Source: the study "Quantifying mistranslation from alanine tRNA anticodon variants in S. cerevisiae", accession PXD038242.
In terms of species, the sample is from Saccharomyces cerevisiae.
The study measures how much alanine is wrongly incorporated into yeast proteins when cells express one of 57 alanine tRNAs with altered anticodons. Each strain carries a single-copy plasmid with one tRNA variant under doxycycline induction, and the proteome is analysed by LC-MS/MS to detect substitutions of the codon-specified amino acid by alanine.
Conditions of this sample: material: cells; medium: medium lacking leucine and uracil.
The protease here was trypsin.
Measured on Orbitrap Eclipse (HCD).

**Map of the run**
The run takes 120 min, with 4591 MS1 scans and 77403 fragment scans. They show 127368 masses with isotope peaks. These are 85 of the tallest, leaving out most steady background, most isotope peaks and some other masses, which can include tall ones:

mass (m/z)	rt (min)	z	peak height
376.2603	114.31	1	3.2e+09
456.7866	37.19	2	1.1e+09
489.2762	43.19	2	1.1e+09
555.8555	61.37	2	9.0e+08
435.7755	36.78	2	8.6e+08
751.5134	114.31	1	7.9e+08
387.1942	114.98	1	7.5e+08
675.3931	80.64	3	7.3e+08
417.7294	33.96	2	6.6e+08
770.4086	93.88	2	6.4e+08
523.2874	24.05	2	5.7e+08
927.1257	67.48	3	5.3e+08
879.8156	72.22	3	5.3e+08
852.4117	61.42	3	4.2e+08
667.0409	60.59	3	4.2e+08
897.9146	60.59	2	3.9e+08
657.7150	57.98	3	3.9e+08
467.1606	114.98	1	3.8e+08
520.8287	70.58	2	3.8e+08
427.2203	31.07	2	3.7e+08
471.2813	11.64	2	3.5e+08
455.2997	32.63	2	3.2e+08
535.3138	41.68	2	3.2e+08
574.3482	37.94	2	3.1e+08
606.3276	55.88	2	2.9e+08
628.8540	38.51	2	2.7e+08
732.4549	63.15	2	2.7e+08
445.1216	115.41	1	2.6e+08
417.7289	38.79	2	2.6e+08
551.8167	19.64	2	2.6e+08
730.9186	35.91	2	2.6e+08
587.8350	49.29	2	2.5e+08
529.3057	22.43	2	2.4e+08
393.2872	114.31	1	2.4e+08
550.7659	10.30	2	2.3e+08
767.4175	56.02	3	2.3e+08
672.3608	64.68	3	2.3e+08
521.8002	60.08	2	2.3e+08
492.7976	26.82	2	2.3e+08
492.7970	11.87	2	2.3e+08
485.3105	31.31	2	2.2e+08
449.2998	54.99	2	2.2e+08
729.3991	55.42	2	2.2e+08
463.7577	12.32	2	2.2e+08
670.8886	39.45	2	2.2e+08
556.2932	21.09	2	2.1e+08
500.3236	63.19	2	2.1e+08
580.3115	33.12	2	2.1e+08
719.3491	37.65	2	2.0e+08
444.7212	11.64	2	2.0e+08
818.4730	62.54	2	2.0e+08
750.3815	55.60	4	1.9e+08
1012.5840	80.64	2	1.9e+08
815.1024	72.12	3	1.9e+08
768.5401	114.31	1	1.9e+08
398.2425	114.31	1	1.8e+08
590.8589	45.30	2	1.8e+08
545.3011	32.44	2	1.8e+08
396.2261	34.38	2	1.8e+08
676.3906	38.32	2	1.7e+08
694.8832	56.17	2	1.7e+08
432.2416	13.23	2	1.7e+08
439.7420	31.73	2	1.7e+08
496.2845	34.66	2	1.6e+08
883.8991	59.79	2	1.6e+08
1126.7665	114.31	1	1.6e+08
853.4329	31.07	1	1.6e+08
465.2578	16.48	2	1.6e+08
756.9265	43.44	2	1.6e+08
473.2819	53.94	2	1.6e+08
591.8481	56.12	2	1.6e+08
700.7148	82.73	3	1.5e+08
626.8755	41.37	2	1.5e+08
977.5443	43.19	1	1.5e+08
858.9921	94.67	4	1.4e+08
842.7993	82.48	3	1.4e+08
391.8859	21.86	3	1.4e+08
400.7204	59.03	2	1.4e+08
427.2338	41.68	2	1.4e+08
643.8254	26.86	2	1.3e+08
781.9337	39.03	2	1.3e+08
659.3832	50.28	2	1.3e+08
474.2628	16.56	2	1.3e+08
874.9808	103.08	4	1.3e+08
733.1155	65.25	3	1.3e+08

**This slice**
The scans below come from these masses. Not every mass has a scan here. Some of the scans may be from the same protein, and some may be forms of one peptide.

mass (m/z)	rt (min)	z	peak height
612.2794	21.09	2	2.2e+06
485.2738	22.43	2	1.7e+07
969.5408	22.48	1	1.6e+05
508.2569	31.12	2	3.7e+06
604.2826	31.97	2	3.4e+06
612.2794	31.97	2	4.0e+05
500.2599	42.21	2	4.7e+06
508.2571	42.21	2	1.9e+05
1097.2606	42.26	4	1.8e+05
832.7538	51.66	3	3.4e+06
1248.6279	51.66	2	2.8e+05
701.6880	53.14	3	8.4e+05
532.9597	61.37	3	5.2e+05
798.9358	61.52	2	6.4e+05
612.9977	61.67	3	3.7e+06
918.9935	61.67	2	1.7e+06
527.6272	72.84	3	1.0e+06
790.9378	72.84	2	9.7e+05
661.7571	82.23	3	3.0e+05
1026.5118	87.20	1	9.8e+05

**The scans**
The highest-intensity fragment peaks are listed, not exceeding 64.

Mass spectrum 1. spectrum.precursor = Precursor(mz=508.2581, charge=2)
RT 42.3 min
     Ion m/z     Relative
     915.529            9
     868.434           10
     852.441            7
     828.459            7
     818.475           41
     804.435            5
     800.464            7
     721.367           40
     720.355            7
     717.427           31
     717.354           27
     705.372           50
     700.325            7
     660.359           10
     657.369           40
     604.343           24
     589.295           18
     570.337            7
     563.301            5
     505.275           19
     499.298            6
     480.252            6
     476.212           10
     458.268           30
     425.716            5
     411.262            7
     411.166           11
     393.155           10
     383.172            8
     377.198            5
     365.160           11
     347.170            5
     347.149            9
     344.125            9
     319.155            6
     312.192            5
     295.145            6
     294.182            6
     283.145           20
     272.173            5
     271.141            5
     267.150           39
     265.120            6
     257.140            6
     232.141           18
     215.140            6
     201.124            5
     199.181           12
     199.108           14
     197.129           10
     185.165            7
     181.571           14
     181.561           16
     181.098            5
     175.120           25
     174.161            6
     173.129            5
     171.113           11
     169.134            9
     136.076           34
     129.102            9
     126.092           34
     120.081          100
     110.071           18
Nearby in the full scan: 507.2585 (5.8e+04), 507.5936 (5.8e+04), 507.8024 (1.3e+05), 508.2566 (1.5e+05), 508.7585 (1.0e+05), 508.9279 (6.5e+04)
Peptide: FFGTK(+42.01)AM(+15.99)R
Estimated probability: 95%
Also possible: none in contention
From: Transposon Ty1-JR1 Gag-Pol polyprotein (TY1B-JR1, P47098) (or a close relative)
Peak identities: y1 at 175.120, y4 at 563.301, y6 at 721.367, y7 at 868.434, b2 at 295.145, y4-CH4SO at 499.298, y6-CH4SO at 657.369, y7-CH4SO at 804.435, y7-H2O 2+ at 425.716, a2 at 267.150, imm(F) at 120.081, imm(K(ac)-NH3) at 126.092

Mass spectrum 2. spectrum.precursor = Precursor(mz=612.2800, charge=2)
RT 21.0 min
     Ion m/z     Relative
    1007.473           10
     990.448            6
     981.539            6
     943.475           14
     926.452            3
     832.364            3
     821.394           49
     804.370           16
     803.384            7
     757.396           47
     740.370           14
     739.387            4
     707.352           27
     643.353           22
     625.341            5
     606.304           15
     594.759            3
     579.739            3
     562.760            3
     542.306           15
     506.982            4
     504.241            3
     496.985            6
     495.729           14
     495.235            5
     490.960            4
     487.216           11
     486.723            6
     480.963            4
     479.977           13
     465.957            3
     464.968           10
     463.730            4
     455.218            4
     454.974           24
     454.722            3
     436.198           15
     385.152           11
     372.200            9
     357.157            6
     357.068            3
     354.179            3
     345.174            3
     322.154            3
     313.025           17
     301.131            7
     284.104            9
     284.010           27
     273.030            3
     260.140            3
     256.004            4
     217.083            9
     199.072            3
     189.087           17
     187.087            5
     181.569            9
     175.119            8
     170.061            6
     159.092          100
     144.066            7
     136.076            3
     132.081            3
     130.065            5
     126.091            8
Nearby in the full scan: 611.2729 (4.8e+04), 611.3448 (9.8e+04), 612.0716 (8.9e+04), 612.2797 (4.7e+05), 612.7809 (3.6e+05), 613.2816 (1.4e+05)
Peptide: DTWNTK(+42.01)NM(+15.99)R
Estimated probability: 99%
Also possible: none in contention
From: Transposon Ty1-JR1 Gag-Pol polyprotein (TY1B-JR1, P47098) (or a close relative)
Peak identities: y1 at 175.119, y2 at 322.154, y3 at 436.198, y4 at 606.304, y5 at 707.352, y5 2+ at 354.179, y6 at 821.394, y7 at 1007.473, y7 2+ at 504.241, b2 at 217.083, y3-CH4SO at 372.200, y4-CH4SO at 542.306, y5-CH4SO at 643.353, y5-H2O 2+ at 345.174, y6-CH4SO at 757.396, y6-H2O at 803.384, y6-NH3 at 804.370, y7-CH4SO at 943.475, y7-NH3 at 990.448, y7-H2O 2+ at 495.235, y7-NH3 2+ at 495.729, b2-H2O at 199.072, b3-H2O at 385.152, a2 at 189.087, internal WN at 301.131, imm(K(ac)-NH3) at 126.091, imm(W) at 159.092

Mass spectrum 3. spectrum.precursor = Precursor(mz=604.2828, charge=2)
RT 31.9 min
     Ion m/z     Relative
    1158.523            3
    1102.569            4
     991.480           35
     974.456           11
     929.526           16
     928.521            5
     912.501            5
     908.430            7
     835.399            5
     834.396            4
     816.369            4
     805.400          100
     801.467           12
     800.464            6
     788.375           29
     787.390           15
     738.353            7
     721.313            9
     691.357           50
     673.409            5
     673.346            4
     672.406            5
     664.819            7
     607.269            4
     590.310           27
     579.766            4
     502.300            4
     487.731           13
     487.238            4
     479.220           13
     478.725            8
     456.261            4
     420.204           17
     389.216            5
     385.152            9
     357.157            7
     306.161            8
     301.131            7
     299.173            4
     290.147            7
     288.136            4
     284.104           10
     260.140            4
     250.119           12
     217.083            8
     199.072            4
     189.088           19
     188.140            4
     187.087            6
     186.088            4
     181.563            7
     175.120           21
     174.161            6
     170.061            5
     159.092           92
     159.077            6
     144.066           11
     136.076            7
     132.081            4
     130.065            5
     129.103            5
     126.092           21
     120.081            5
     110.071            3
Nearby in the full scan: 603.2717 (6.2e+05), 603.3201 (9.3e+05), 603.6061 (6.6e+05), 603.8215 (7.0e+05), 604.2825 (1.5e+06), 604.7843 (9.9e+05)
Compared with scan 2, the neutral mass is about 15.99 Da lighter. Recurring here: that scan's b2 and y1. Shifted by that mass: scan 2's y2 to 306.161, y3 to 420.204, y4 to 590.310, y5 to 691.357, y6 to 805.400.
Peptide: DTWNTK(+42.01)NMR
Estimated probability: 99%
Also possible: none in contention
From: Transposon Ty1-JR1 Gag-Pol polyprotein (TY1B-JR1, P47098) (or a close relative)
Peak identities: y1 at 175.120, y2 at 306.161, y3 at 420.204, y4 at 590.310, y5 at 691.357, y6 at 805.400, y7 at 991.480, b2 at 217.083, y5-H2O at 673.346, y6-H2O at 787.390, y6-NH3 at 788.375, y7-NH3 at 974.456, y7-H2O 2+ at 487.238, y7-NH3 2+ at 487.731, b2-H2O at 199.072, b3-H2O at 385.152, a2 at 189.088, internal TW-CO at 260.140, internal TW at 288.136, internal WN at 301.131, imm(K(ac)-NH3) at 126.092, imm(W) at 159.092

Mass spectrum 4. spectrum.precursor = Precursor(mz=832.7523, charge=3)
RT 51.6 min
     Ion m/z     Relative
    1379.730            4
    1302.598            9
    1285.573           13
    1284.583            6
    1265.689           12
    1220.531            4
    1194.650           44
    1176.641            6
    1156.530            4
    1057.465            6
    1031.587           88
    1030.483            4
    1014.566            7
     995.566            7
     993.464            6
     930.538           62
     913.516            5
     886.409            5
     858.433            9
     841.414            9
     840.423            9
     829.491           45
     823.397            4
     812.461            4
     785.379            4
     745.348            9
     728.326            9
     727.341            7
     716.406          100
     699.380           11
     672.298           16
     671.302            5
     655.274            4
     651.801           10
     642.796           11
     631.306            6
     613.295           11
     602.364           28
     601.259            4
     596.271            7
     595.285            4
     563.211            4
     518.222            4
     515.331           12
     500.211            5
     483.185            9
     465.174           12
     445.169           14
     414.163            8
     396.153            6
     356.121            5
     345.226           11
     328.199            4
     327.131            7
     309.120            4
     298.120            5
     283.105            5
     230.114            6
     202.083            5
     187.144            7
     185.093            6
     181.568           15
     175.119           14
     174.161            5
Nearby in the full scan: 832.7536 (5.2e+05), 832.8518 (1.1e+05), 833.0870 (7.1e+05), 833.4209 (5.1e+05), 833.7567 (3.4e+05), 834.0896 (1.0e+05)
Peptide: QTNSSLGGIGDSNAYTTINSK(+42.01)K(+42.01)R
Estimated probability: 90%
Also possible: none in contention
From: Transposon Ty1-JR1 Gag-Pol polyprotein (TY1B-JR1, P47098) (or a close relative)
Peak identities: y1 at 175.119, y2 at 345.226, y3 at 515.331, y4 at 602.364, y5 at 716.406, y6 at 829.491, y7 at 930.538, y8 at 1031.587, y9 at 1194.650, y10 at 1265.689, y11 at 1379.730, b2 at 230.114, b5 at 518.222, b6 at 631.306, b8 at 745.348, b9 at 858.433, b11 at 1030.483, b14 at 1302.598, y2-NH3 at 328.199, y5-NH3 at 699.380, y6-NH3 at 812.461, y7-NH3 at 913.516, y8-NH3 at 1014.566, y9-H2O at 1176.641, b3-NH3 at 327.131, b4-NH3 at 414.163, b5-H2O at 500.211, b6-H2O at 613.295, b7-NH3 at 671.302, b8-H2O at 727.341, b8-NH3 at 728.326, b9-H2O at 840.423, b9-NH3 at 841.414, b14-H2O at 1284.583, b14-NH3 at 1285.573, internal NS at 202.083

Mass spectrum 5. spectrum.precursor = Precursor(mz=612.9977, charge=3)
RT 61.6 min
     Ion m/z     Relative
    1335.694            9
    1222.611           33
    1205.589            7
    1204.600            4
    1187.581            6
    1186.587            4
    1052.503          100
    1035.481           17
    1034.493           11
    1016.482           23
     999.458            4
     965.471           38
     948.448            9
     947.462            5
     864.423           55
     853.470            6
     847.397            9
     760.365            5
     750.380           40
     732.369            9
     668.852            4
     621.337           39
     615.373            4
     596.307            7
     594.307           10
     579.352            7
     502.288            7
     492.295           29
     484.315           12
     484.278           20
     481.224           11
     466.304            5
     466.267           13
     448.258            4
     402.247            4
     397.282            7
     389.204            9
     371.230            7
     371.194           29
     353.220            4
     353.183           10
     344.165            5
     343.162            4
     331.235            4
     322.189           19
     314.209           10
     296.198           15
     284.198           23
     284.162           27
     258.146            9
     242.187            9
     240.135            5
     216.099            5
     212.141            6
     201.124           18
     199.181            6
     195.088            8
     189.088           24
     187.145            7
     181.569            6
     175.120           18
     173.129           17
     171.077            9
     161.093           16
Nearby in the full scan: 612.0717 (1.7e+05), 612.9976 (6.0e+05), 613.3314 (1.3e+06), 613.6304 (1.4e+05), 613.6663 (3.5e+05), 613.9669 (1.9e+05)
Peptide: STISIIK(+42.01)STNEEK(+42.01)FR
Estimated probability: 90%
Also possible: none in contention
From: Transposon Ty1-JR1 Gag-Pol polyprotein (TY1B-JR1, P47098) (or a close relative)
Peak identities: y1 at 175.120, y2 at 322.189, y3 at 492.295, y4 at 621.337, y5 at 750.380, y6 at 864.423, y7 at 965.471, y8 at 1052.503, y9 at 1222.611, y10 at 1335.694, b2 at 189.088, b4 at 389.204, b5 at 502.288, b6 at 615.373, y5-H2O at 732.369, y6-NH3 at 847.397, y7-H2O at 947.462, y7-NH3 at 948.448, y8-H2O at 1034.493, y8-NH3 at 1035.481, y9-H2O at 1204.600, y9-NH3 at 1205.589, b2-H2O at 171.077, b3-H2O at 284.162, b4-H2O at 371.194, b5-H2O at 484.278, a2 at 161.093, internal IS-CO at 173.129, internal IS at 201.124, internal TN at 216.099, internal K(+42.01)S-H2O at 240.135, internal K(+42.01)S at 258.146, internal IK(+42.01) at 284.198, internal ISI-H2O at 296.198, internal ISI at 314.209, internal IK(+42.01)S-H2O at 353.220, internal IK(+42.01)S at 371.230, internal IIK(+42.01) at 397.282, internal SIIK(+42.01) at 484.315

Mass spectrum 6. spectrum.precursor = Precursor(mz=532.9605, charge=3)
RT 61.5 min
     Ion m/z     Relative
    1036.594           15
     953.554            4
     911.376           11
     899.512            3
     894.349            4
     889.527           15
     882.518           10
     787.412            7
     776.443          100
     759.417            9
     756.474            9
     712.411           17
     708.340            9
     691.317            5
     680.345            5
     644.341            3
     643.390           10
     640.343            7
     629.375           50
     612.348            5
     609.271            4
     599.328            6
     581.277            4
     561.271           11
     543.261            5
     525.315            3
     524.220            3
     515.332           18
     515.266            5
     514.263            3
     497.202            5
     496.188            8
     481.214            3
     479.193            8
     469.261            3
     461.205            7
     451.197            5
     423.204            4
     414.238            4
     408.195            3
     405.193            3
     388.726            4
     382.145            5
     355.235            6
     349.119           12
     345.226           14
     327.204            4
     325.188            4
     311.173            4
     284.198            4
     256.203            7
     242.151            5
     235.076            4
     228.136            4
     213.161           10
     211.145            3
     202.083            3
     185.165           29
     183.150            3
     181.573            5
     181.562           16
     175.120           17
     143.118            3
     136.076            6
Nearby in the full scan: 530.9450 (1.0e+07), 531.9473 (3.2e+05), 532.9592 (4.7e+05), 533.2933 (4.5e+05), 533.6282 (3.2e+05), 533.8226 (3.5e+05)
Peptide: VINSM(+15.99)FIFNK(+42.01)K(+42.01)R
Estimated probability: 90%
Also possible: none in contention
From: Transposon Ty1-JR1 Gag-Pol polyprotein (TY1B-JR1, P47098) (or a close relative)
Peak identities: y1 at 175.120, y2 at 345.226, y3 at 515.332, y4 at 629.375, y5 at 776.443, y5 2+ at 388.726, y6 at 889.527, y7 at 1036.594, b2 at 213.161, b3 at 327.204, b4 at 414.238, b5 at 561.271, b6 at 708.340, y4-NH3 at 612.348, y5-NH3 at 759.417, b5-H2O at 543.261, b6-CH4SO at 644.341, b6-NH3 at 691.317, a2 at 185.165, a6 at 680.345, internal NS at 202.083, internal IN at 228.136, internal SM(+15.99) at 235.076, internal NSM(+15.99) at 349.119, internal SM(+15.99)F at 382.145, internal M(+15.99)FI at 408.195, internal NSM(+15.99)F at 496.188, imm(K(ac)) at 143.118

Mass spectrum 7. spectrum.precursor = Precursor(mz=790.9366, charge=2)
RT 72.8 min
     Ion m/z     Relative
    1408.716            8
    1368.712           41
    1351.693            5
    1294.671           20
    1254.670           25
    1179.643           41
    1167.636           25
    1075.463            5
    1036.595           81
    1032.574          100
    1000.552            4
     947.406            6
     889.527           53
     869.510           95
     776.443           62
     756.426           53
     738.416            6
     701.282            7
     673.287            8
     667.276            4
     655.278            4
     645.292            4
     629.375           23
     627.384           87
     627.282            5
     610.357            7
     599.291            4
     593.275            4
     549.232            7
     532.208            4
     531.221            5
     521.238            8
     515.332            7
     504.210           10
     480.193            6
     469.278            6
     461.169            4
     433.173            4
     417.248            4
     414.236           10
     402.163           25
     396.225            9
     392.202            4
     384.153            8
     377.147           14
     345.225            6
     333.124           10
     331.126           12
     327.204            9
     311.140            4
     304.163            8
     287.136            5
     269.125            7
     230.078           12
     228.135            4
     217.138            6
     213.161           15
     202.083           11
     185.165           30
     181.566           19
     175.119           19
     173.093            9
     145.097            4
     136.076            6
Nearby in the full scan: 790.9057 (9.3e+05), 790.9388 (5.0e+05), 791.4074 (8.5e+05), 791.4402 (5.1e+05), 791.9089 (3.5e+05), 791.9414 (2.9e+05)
Relative to scan 6, the neutral mass is about 16.00 Da lighter. The peaks in common include that scan's b4, y1, y2, y3, y4, y5, y6 and y7.
Peptide: VINSMFIFNK(+42.01)K(+42.01)R
Estimated probability: 90%
Also possible: none in contention
From: Transposon Ty1-JR1 Gag-Pol polyprotein (TY1B-JR1, P47098) (or a close relative)
Peak identities: y1 at 175.119, y2 at 345.225, y3 at 515.332, y4 at 629.375, y5 at 776.443, y6 at 889.527, y7 at 1036.595, y8 at 1167.636, y9 at 1254.670, y10 at 1368.712, b2 at 213.161, b3 at 327.204, b4 at 414.236, y10-NH3 at 1351.693, b4-H2O at 396.225, a2 at 185.165, internal NSM at 333.124, internal MFI at 392.202, internal NSMF at 480.193

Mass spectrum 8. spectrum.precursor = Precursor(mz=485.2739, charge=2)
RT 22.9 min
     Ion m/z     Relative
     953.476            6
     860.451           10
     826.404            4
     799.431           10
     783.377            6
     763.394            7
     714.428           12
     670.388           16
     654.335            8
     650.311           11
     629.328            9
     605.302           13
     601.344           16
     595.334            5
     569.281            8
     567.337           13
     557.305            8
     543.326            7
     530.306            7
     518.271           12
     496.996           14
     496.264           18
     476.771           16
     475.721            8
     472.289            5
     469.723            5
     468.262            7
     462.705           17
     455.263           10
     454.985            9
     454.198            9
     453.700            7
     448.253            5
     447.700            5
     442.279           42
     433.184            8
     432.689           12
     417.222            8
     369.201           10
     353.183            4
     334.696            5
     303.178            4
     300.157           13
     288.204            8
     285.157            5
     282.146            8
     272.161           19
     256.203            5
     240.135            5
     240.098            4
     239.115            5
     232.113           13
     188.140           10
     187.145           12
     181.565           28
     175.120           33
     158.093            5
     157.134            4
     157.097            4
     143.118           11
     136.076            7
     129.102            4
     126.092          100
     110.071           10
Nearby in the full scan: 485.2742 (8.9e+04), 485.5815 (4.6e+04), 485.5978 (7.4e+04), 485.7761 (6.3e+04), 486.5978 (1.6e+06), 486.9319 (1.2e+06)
Peptide: K(+42.01)EIDPK(+42.01)R
Estimated probability: 90%
Also possible: none in contention
From: Transposon Ty1-JR1 Gag-Pol polyprotein (TY1B-JR1, P47098) (or a close relative)
Peak identities: y1 at 175.120, y3 at 442.279, y4 at 557.305, y5 at 670.388, y6 at 799.431, b2 at 300.157, y1-NH3 at 158.093, b2-H2O at 282.146, a1 at 143.118, a2 at 272.161, imm(K(ac)-NH3) at 126.092

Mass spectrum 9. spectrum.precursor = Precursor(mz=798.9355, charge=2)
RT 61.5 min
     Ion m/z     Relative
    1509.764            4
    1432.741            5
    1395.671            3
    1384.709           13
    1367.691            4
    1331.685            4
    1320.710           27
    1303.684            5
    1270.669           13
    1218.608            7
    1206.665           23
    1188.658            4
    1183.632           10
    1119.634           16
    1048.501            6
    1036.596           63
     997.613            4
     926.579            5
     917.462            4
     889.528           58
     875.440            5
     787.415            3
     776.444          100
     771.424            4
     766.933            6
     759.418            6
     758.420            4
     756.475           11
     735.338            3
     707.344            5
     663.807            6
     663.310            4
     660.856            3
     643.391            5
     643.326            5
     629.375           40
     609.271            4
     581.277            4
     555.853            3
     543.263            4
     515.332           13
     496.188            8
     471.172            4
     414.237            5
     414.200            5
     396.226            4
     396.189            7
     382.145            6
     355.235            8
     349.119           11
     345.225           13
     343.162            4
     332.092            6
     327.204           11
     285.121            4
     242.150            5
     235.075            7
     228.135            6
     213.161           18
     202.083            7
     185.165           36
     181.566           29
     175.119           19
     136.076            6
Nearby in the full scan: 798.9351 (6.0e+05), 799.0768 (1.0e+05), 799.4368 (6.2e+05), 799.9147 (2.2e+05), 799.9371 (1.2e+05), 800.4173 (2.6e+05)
The same neutral mass as scan 6, at another charge and at about the same time. Recurring here: scan 6's b4, y1, y2, y3, y4, y5, y6 and y7.
Peptide: VINSM(+15.99)FIFNK(+42.01)K(+42.01)R
Estimated probability: 90%
Also possible: none in contention
From: Transposon Ty1-JR1 Gag-Pol polyprotein (TY1B-JR1, P47098) (or a close relative)
Peak identities: y1 at 175.119, y2 at 345.225, y3 at 515.332, y4 at 629.375, y5 at 776.444, y6 at 889.528, y7 at 1036.596, y8 at 1183.632, y9 at 1270.669, y10 at 1384.709, b2 at 213.161, b3 at 327.204, b4 at 414.237, y5-NH3 at 759.418, y8-CH4SO at 1119.634, y9-CH4SO at 1206.665, y10-CH4SO at 1320.710, y10-NH3 at 1367.691, b4-H2O at 396.226, b5-H2O at 543.263, a2 at 185.165, precursor-CH4SO 2+ at 766.933, internal NS at 202.083, internal IN at 228.135, internal SM(+15.99) at 235.075, internal NSM(+15.99) at 349.119, internal SM(+15.99)F at 382.145, internal NSM(+15.99)F at 496.188

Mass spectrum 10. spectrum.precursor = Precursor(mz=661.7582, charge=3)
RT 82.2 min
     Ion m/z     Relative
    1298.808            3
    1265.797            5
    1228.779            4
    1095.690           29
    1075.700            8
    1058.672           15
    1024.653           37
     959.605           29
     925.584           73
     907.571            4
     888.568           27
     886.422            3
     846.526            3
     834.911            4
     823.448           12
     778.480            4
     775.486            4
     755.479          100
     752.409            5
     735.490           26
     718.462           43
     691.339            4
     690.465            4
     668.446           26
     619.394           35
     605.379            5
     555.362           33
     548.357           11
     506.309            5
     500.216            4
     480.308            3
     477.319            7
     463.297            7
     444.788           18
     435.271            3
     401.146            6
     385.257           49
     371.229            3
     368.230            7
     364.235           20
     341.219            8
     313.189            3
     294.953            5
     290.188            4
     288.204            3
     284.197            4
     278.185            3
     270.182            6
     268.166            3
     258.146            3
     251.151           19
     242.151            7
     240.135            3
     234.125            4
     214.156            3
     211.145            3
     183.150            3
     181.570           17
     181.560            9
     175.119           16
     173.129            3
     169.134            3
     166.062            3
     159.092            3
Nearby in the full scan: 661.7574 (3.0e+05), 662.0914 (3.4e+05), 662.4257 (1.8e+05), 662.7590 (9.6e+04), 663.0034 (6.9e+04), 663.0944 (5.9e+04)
Peptide: IHLIAAVK(+42.01)AVK(+42.01)SIK(+42.01)PIR
Estimated probability: 90%
Also possible: none in contention
From: Transposon Ty1-JR1 Gag-Pol polyprotein (TY1B-JR1, P47098) (or a close relative)
Peak identities: y1 at 175.119, y2 at 288.204, y3 at 385.257, y4 at 555.362, y4 2+ at 278.185, y5 at 668.446, y6 at 755.479, y7 at 925.584, y7 2+ at 463.297, y8 at 1024.653, y9 at 1095.690, y10 at 1265.797, b2 at 251.151, b3 at 364.235, b4 at 477.319, b5 at 548.357, b6 at 619.394, b7 at 718.462, b8 at 888.568, b8 2+ at 444.788, b9 at 959.605, b9 2+ at 480.308, b10 at 1058.672, b11 at 1228.779, y3-NH3 at 368.230, y7-H2O at 907.571, a7 at 690.465, internal PI-CO at 183.150, internal PI at 211.145, internal K(+42.01)A-CO at 214.156, internal K(+42.01)S-H2O at 240.135, internal K(+42.01)A at 242.151, internal K(+42.01)S at 258.146, internal K(+42.01)P at 268.166, internal VK(+42.01) at 270.182, internal IK(+42.01) at 284.197, internal AVK(+42.01) at 341.219, internal K(+42.01)SI at 371.229, internal HLIA at 435.271

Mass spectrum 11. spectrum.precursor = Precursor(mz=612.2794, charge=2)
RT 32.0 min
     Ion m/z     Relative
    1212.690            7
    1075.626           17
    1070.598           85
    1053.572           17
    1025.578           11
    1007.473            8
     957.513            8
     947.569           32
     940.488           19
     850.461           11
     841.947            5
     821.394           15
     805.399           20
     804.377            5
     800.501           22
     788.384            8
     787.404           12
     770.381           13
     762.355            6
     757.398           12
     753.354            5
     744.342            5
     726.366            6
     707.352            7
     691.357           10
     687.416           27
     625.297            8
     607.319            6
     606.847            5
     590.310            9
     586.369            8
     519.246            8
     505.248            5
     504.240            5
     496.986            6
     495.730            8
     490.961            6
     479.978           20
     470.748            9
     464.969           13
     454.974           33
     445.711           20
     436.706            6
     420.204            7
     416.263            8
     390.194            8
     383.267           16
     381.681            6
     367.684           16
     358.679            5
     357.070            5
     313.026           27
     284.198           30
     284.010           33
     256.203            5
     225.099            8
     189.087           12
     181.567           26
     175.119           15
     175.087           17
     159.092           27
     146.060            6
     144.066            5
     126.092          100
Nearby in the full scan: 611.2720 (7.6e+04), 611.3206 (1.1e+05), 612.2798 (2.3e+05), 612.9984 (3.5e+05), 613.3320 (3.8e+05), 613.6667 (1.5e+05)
Same precursor as scan 2, but 11 min later. A modification may sit on another residue here, which would move the fragments between the two sites. The peaks in common include that scan's y1, y7 and y7 2+.
Peptide: DTW(+15.99)NTK(+42.01)NMR
Estimated probability: 55%
Also possible: DTWNTK(+42.01)NM(+15.99)R [35%]
From: Transposon Ty1-JR1 Gag-Pol polyprotein (TY1B-JR1, P47098) (or a close relative)
Peak identities under the best match: y1 at 175.119, y3 at 420.204, y4 at 590.310, y5 at 691.357, y6 at 805.399, y7 at 1007.473, y7 2+ at 504.240, y7-NH3 2+ at 495.730, a2 at 189.087, imm(K(ac)-NH3) at 126.092, imm(W) at 159.092

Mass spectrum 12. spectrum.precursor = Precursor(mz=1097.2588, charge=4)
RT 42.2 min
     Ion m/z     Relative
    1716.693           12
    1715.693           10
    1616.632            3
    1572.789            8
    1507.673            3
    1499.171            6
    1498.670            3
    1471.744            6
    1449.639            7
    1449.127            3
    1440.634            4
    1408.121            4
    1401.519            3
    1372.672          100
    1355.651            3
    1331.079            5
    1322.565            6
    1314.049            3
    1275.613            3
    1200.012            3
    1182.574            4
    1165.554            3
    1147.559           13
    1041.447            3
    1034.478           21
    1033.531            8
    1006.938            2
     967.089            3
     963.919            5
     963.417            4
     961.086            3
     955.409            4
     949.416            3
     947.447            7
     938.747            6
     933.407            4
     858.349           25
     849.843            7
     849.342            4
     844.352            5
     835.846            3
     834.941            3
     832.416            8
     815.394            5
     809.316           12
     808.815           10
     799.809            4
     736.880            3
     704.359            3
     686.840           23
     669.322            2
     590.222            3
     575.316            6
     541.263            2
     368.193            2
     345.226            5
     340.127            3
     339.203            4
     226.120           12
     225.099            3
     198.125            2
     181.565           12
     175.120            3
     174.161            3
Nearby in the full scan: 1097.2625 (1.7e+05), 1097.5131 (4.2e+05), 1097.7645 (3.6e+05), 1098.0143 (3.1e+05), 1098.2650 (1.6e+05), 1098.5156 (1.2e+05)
Peptide: HSDSYSENETNHTNVPISSTGGTNNK(+42.01)TVPQISDQETEK(+42.01)R
Estimated probability: 90%
Also possible: none in contention
From: Transposon Ty1-JR1 Gag-Pol polyprotein (TY1B-JR1, P47098) (or a close relative)
Peak identities: y1 at 175.120, y2 at 345.226, y4 at 575.316, y5 at 704.359, y6 at 832.416, y7 at 947.447, y8 at 1034.478, y9 at 1147.559, y10 at 1275.613, y11 at 1372.672, y11 2+ at 686.840, y12 at 1471.744, y13 at 1572.789, b2 at 225.099, b3 at 340.127, b5 at 590.222, b14 at 1616.632, b14 2+ at 808.815, b15 at 1715.693, b15 2+ at 858.349, b17 2+ at 963.417, b18 2+ at 1006.938, b25 2+ at 1322.565, b26 3+ at 938.747, b28 2+ at 1507.673, y6-NH3 at 815.394, y11-NH3 at 1355.651, b14-H2O 2+ at 799.809, b15-H2O 2+ at 849.342, b15-NH3 2+ at 849.843, b19-H2O 2+ at 1041.447, b23-NH3 2+ at 1200.012, b25-NH3 2+ at 1314.049, b27-H2O 2+ at 1449.127, b27-NH3 2+ at 1449.639, b28-H2O 2+ at 1498.670, b28-NH3 2+ at 1499.171, internal PQ-CO at 198.125, internal PQ at 226.120, internal PQI at 339.203, internal PQISD at 541.263, internal PQISDQ at 669.322, b14 2+ 13C at 809.316, b17 2+ 13C at 963.919, b15 13C at 1716.693

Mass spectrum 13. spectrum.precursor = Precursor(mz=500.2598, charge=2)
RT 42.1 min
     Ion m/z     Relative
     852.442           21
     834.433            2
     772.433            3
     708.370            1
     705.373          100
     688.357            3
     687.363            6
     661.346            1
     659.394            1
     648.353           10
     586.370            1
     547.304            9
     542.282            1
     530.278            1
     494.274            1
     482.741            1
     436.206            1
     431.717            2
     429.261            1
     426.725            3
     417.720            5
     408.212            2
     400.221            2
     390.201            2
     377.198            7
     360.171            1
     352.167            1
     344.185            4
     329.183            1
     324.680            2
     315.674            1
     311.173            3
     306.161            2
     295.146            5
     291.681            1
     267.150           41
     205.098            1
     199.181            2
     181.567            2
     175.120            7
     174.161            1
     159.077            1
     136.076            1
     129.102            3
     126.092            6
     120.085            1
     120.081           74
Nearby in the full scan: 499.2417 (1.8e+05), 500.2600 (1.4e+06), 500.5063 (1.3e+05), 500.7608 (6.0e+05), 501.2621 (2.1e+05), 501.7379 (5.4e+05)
Relative to scan 1, the neutral mass is about 16.00 Da lighter. The peaks in common include that scan's b2 and y1. Shifted by that mass: that scan's y4 to 547.304, y6 to 705.373, y7 to 852.442.
Peptide: FFGTK(+42.01)AMR
Estimated probability: 99%
Also possible: none in contention
From: Transposon Ty1-JR1 Gag-Pol polyprotein (TY1B-JR1, P47098) (or a close relative)
Peak identities: y1 at 175.120, y2 at 306.161, y3 at 377.198, y4 at 547.304, y5 at 648.353, y5 2+ at 324.680, y6 at 705.373, y7 at 852.442, y7 2+ at 426.725, b2 at 295.146, b3 at 352.167, y3-NH3 at 360.171, y4-NH3 at 530.278, y5-H2O 2+ at 315.674, y6-H2O at 687.363, y6-H2O 2+ at 344.185, y7-H2O at 834.433, y7-H2O 2+ at 417.720, a2 at 267.150, internal GT at 159.077, internal FG at 205.098, internal GTK(+42.01)-H2O at 311.173, internal GTK(+42.01) at 329.183, internal GTK(+42.01)A at 400.221, imm(F) at 120.081, imm(K(ac)-NH3) at 126.092

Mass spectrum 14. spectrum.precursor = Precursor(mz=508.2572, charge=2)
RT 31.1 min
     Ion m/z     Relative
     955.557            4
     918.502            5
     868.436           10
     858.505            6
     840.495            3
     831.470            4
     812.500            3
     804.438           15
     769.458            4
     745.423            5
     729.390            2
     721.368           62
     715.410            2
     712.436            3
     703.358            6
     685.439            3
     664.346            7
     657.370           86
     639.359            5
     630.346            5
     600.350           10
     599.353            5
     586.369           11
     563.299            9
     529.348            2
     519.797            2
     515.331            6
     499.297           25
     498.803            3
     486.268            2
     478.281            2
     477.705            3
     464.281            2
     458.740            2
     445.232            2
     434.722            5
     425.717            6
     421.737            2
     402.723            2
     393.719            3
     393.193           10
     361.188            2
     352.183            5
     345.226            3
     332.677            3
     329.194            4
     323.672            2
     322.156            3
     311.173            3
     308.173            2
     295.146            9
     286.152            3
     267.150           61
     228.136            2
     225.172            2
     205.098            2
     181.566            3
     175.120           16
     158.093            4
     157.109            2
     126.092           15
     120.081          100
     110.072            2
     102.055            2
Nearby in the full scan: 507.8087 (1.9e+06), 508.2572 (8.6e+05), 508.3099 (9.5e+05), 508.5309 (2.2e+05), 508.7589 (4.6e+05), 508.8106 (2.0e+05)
The same precursor as scan 1, but 11 min earlier. Recurring here: scan 1's b2, y1, y4, y6 and y7.
Peptide: FFGTK(+42.01)AM(+15.99)R
Estimated probability: 99%
Also possible: none in contention
From: Transposon Ty1-JR1 Gag-Pol polyprotein (TY1B-JR1, P47098) (or a close relative)
Peak identities: y1 at 175.120, y2 at 322.156, y3 at 393.193, y4 at 563.299, y5 at 664.346, y5 2+ at 332.677, y6 at 721.368, y6 2+ at 361.188, y7 at 868.436, y7 2+ at 434.722, b2 at 295.146, y1-H2O at 157.109, y1-NH3 at 158.093, y3-CH4SO at 329.194, y4-CH4SO at 499.297, y5-CH4SO at 600.350, y5-H2O 2+ at 323.672, y6-CH4SO at 657.370, y6-H2O at 703.358, y6-H2O 2+ at 352.183, y7-CH4SO at 804.438, y7-CH4SO 2+ at 402.723, y7-H2O 2+ at 425.717, a2 at 267.150, internal FG at 205.098, imm(F) at 120.081, imm(K(ac)-NH3) at 126.092

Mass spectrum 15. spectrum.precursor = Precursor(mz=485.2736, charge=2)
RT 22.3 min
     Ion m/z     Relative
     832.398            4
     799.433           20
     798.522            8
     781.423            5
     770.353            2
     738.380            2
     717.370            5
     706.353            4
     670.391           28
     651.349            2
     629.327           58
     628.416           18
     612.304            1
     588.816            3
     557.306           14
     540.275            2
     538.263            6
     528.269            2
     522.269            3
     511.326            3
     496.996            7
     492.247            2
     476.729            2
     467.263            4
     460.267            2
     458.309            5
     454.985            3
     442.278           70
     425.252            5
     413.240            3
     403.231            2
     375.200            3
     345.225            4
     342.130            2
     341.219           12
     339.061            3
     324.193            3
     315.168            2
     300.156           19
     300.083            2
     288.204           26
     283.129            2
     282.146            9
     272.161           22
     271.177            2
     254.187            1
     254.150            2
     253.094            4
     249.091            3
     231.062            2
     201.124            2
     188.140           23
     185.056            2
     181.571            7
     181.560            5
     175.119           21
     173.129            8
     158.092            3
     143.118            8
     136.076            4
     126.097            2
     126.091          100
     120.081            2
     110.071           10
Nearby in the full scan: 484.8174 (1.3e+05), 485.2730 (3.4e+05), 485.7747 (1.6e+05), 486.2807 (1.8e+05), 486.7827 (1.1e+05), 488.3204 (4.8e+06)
Same precursor as scan 8. The peaks in common include that scan's b2, y1, y3, y4, y5 and y6.
Peptide: K(+42.01)EIDPK(+42.01)R
Estimated probability: 90%
Also possible: none in contention
From: Transposon Ty1-JR1 Gag-Pol polyprotein (TY1B-JR1, P47098) (or a close relative)
Peak identities: y1 at 175.119, y2 at 345.225, y3 at 442.278, y4 at 557.306, y5 at 670.391, y6 at 799.433, b2 at 300.156, b3 at 413.240, b4 at 528.269, y1-NH3 at 158.092, y3-NH3 at 425.252, y4-NH3 at 540.275, y6-H2O at 781.423, b2-H2O at 282.146, b2-NH3 at 283.129, a1 at 143.118, a2 at 272.161, imm(K(ac)-NH3) at 126.091

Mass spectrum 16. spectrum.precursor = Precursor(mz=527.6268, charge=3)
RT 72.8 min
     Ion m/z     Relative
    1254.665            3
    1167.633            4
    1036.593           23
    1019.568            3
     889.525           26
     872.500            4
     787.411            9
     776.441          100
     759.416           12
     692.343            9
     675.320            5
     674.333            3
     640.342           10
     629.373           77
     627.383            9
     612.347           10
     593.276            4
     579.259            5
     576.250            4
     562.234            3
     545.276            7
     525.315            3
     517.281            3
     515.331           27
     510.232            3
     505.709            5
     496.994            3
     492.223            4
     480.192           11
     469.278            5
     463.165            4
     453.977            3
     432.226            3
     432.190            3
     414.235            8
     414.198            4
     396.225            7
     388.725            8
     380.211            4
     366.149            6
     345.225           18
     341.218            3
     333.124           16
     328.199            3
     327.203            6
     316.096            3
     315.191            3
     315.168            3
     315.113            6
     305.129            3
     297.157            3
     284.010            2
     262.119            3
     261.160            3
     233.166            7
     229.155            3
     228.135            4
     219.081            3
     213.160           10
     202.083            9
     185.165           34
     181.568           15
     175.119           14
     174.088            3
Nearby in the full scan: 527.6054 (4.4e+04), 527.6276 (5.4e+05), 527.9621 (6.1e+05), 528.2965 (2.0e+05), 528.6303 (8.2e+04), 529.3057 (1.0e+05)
Same neutral mass as scan 7, at another charge and at about the same time. The peaks in common include that scan's y2, y3, y4, y5, y6, y7, y8 and y9.
Peptide: VINSMFIFNK(+42.01)K(+42.01)R
Estimated probability: 90%
Also possible: none in contention
From: Transposon Ty1-JR1 Gag-Pol polyprotein (TY1B-JR1, P47098) (or a close relative)
Peak identities: y1 at 175.119, y2 at 345.225, y3 at 515.331, y4 at 629.373, y4 2+ at 315.191, y5 at 776.441, y5 2+ at 388.725, y6 at 889.525, y7 at 1036.593, y8 at 1167.633, y9 at 1254.665, b2 at 213.160, b3 at 327.203, b4 at 414.235, b5 at 545.276, b6 at 692.343, y2-NH3 at 328.199, y4-NH3 at 612.347, y5-NH3 at 759.416, y5-NH3 2+ at 380.211, y6-NH3 at 872.500, y7-NH3 at 1019.568, b4-H2O at 396.225, b6-H2O at 674.333, b6-NH3 at 675.320, b7-H2O at 787.411, a2 at 185.165, a5 at 517.281, internal NS-CO at 174.088, internal NS at 202.083, internal SM at 219.081, internal IN at 228.135, internal FI-CO at 233.166, internal FI at 261.160, internal FN at 262.119, internal INS-H2O at 297.157, internal NSM-H2O at 315.113, internal INS at 315.168, internal NSM at 333.124, internal K(+42.01)K(+42.01) at 341.218, internal SMF at 366.149, internal FNK(+42.01) at 432.226, internal NSMF at 480.192

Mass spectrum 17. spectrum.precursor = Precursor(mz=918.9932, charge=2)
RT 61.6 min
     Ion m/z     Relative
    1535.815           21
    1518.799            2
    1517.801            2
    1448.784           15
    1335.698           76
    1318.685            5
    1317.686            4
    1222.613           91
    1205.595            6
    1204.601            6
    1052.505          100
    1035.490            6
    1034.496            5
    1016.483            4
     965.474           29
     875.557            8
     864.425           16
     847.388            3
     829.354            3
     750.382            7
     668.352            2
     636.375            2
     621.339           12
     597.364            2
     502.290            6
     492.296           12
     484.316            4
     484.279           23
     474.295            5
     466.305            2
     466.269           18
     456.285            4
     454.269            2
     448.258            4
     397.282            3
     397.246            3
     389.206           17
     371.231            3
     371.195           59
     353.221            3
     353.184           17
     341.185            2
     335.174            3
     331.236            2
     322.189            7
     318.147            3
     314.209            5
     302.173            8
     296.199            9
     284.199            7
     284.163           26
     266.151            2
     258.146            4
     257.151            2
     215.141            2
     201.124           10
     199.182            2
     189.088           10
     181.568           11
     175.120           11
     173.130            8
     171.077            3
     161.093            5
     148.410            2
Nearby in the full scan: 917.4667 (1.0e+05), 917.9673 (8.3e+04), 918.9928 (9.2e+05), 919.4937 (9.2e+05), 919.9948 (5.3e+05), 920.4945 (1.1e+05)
The same neutral mass as scan 5, at another charge and at about the same time. The peaks in common include that scan's y3, y4, y5, y6, y7, y8, y9 and y10.
Peptide: STISIIK(+42.01)STNEEK(+42.01)FR
Estimated probability: 90%
Also possible: none in contention
From: Transposon Ty1-JR1 Gag-Pol polyprotein (TY1B-JR1, P47098) (or a close relative)
Peak identities: y1 at 175.120, y2 at 322.189, y3 at 492.296, y4 at 621.339, y5 at 750.382, y6 at 864.425, y7 at 965.474, y8 at 1052.505, y9 at 1222.613, y10 at 1335.698, y10 2+ at 668.352, y11 at 1448.784, y12 at 1535.815, b2 at 189.088, b3 at 302.173, b4 at 389.206, b5 at 502.290, y8-H2O at 1034.496, y8-NH3 at 1035.490, y9-H2O at 1204.601, y9-NH3 at 1205.595, y10-H2O at 1317.686, y12-H2O at 1517.801, y12-NH3 at 1518.799, b2-H2O at 171.077, b3-H2O at 284.163, b4-H2O at 371.195, b5-H2O at 484.279, b6-H2O at 597.364, a2 at 161.093, a5 at 474.295, internal IS-CO at 173.130, internal IS at 201.124, internal TI at 215.141, internal K(+42.01)S at 258.146, internal IK(+42.01) at 284.199, internal ISI-H2O at 296.199, internal ISI at 314.209, internal IK(+42.01)S-H2O at 353.221, internal IK(+42.01)S at 371.231, internal IIK(+42.01) at 397.282, internal SIIK(+42.01) at 484.316, y10-H2O 13C at 1318.685

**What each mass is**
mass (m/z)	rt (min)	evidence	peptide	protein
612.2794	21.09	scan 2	DTWNTK(+42.01)NM(+15.99)R	TY1B-JR1 (or a close relative)
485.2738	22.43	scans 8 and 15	K(+42.01)EIDPK(+42.01)R	TY1B-JR1 (or a close relative)
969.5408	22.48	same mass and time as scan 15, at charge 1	K(+42.01)EIDPK(+42.01)R	TY1B-JR1 (or a close relative)
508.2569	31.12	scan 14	FFGTK(+42.01)AM(+15.99)R	TY1B-JR1 (or a close relative)
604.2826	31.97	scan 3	DTWNTK(+42.01)NMR	TY1B-JR1 (or a close relative)
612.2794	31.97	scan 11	DTW(+15.99)NTK(+42.01)NMR (site uncertain)	TY1B-JR1 (or a close relative)
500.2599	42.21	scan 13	FFGTK(+42.01)AMR	TY1B-JR1 (or a close relative)
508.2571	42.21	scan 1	FFGTK(+42.01)AM(+15.99)R	TY1B-JR1 (or a close relative)
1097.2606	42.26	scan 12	HSDSYSENETNHTNVPISSTGGTNNK(+42.01)TVPQISDQETEK(+42.01)R	TY1B-JR1 (or a close relative)
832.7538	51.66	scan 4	QTNSSLGGIGDSNAYTTINSK(+42.01)K(+42.01)R	TY1B-JR1 (or a close relative)
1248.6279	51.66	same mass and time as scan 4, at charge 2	QTNSSLGGIGDSNAYTTINSK(+42.01)K(+42.01)R	TY1B-JR1 (or a close relative)
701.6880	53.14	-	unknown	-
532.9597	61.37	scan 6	VINSM(+15.99)FIFNK(+42.01)K(+42.01)R	TY1B-JR1 (or a close relative)
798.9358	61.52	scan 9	VINSM(+15.99)FIFNK(+42.01)K(+42.01)R	TY1B-JR1 (or a close relative)
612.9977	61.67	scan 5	STISIIK(+42.01)STNEEK(+42.01)FR	TY1B-JR1 (or a close relative)
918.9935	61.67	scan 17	STISIIK(+42.01)STNEEK(+42.01)FR	TY1B-JR1 (or a close relative)
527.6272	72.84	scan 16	VINSMFIFNK(+42.01)K(+42.01)R	TY1B-JR1 (or a close relative)
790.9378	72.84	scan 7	VINSMFIFNK(+42.01)K(+42.01)R	TY1B-JR1 (or a close relative)
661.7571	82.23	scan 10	IHLIAAVK(+42.01)AVK(+42.01)SIK(+42.01)PIR	TY1B-JR1 (or a close relative)
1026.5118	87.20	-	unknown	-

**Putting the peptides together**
- Scans 1, 2, 3, 4, 5, 6, 7, 8, 9, 10, 11, 12, 13, 14, 15, 16 and 17: 8 peptides of Transposon Ty1-JR1 Gag-Pol polyprotein (TY1B-JR1, P47098). These scans cover residues 1050-1088, 1158-1180, 1194-1202, 1213-1229, 1276-1294, 1688-1702 and 1705-1712 of its 1755 residues. Each could also come from a close relative.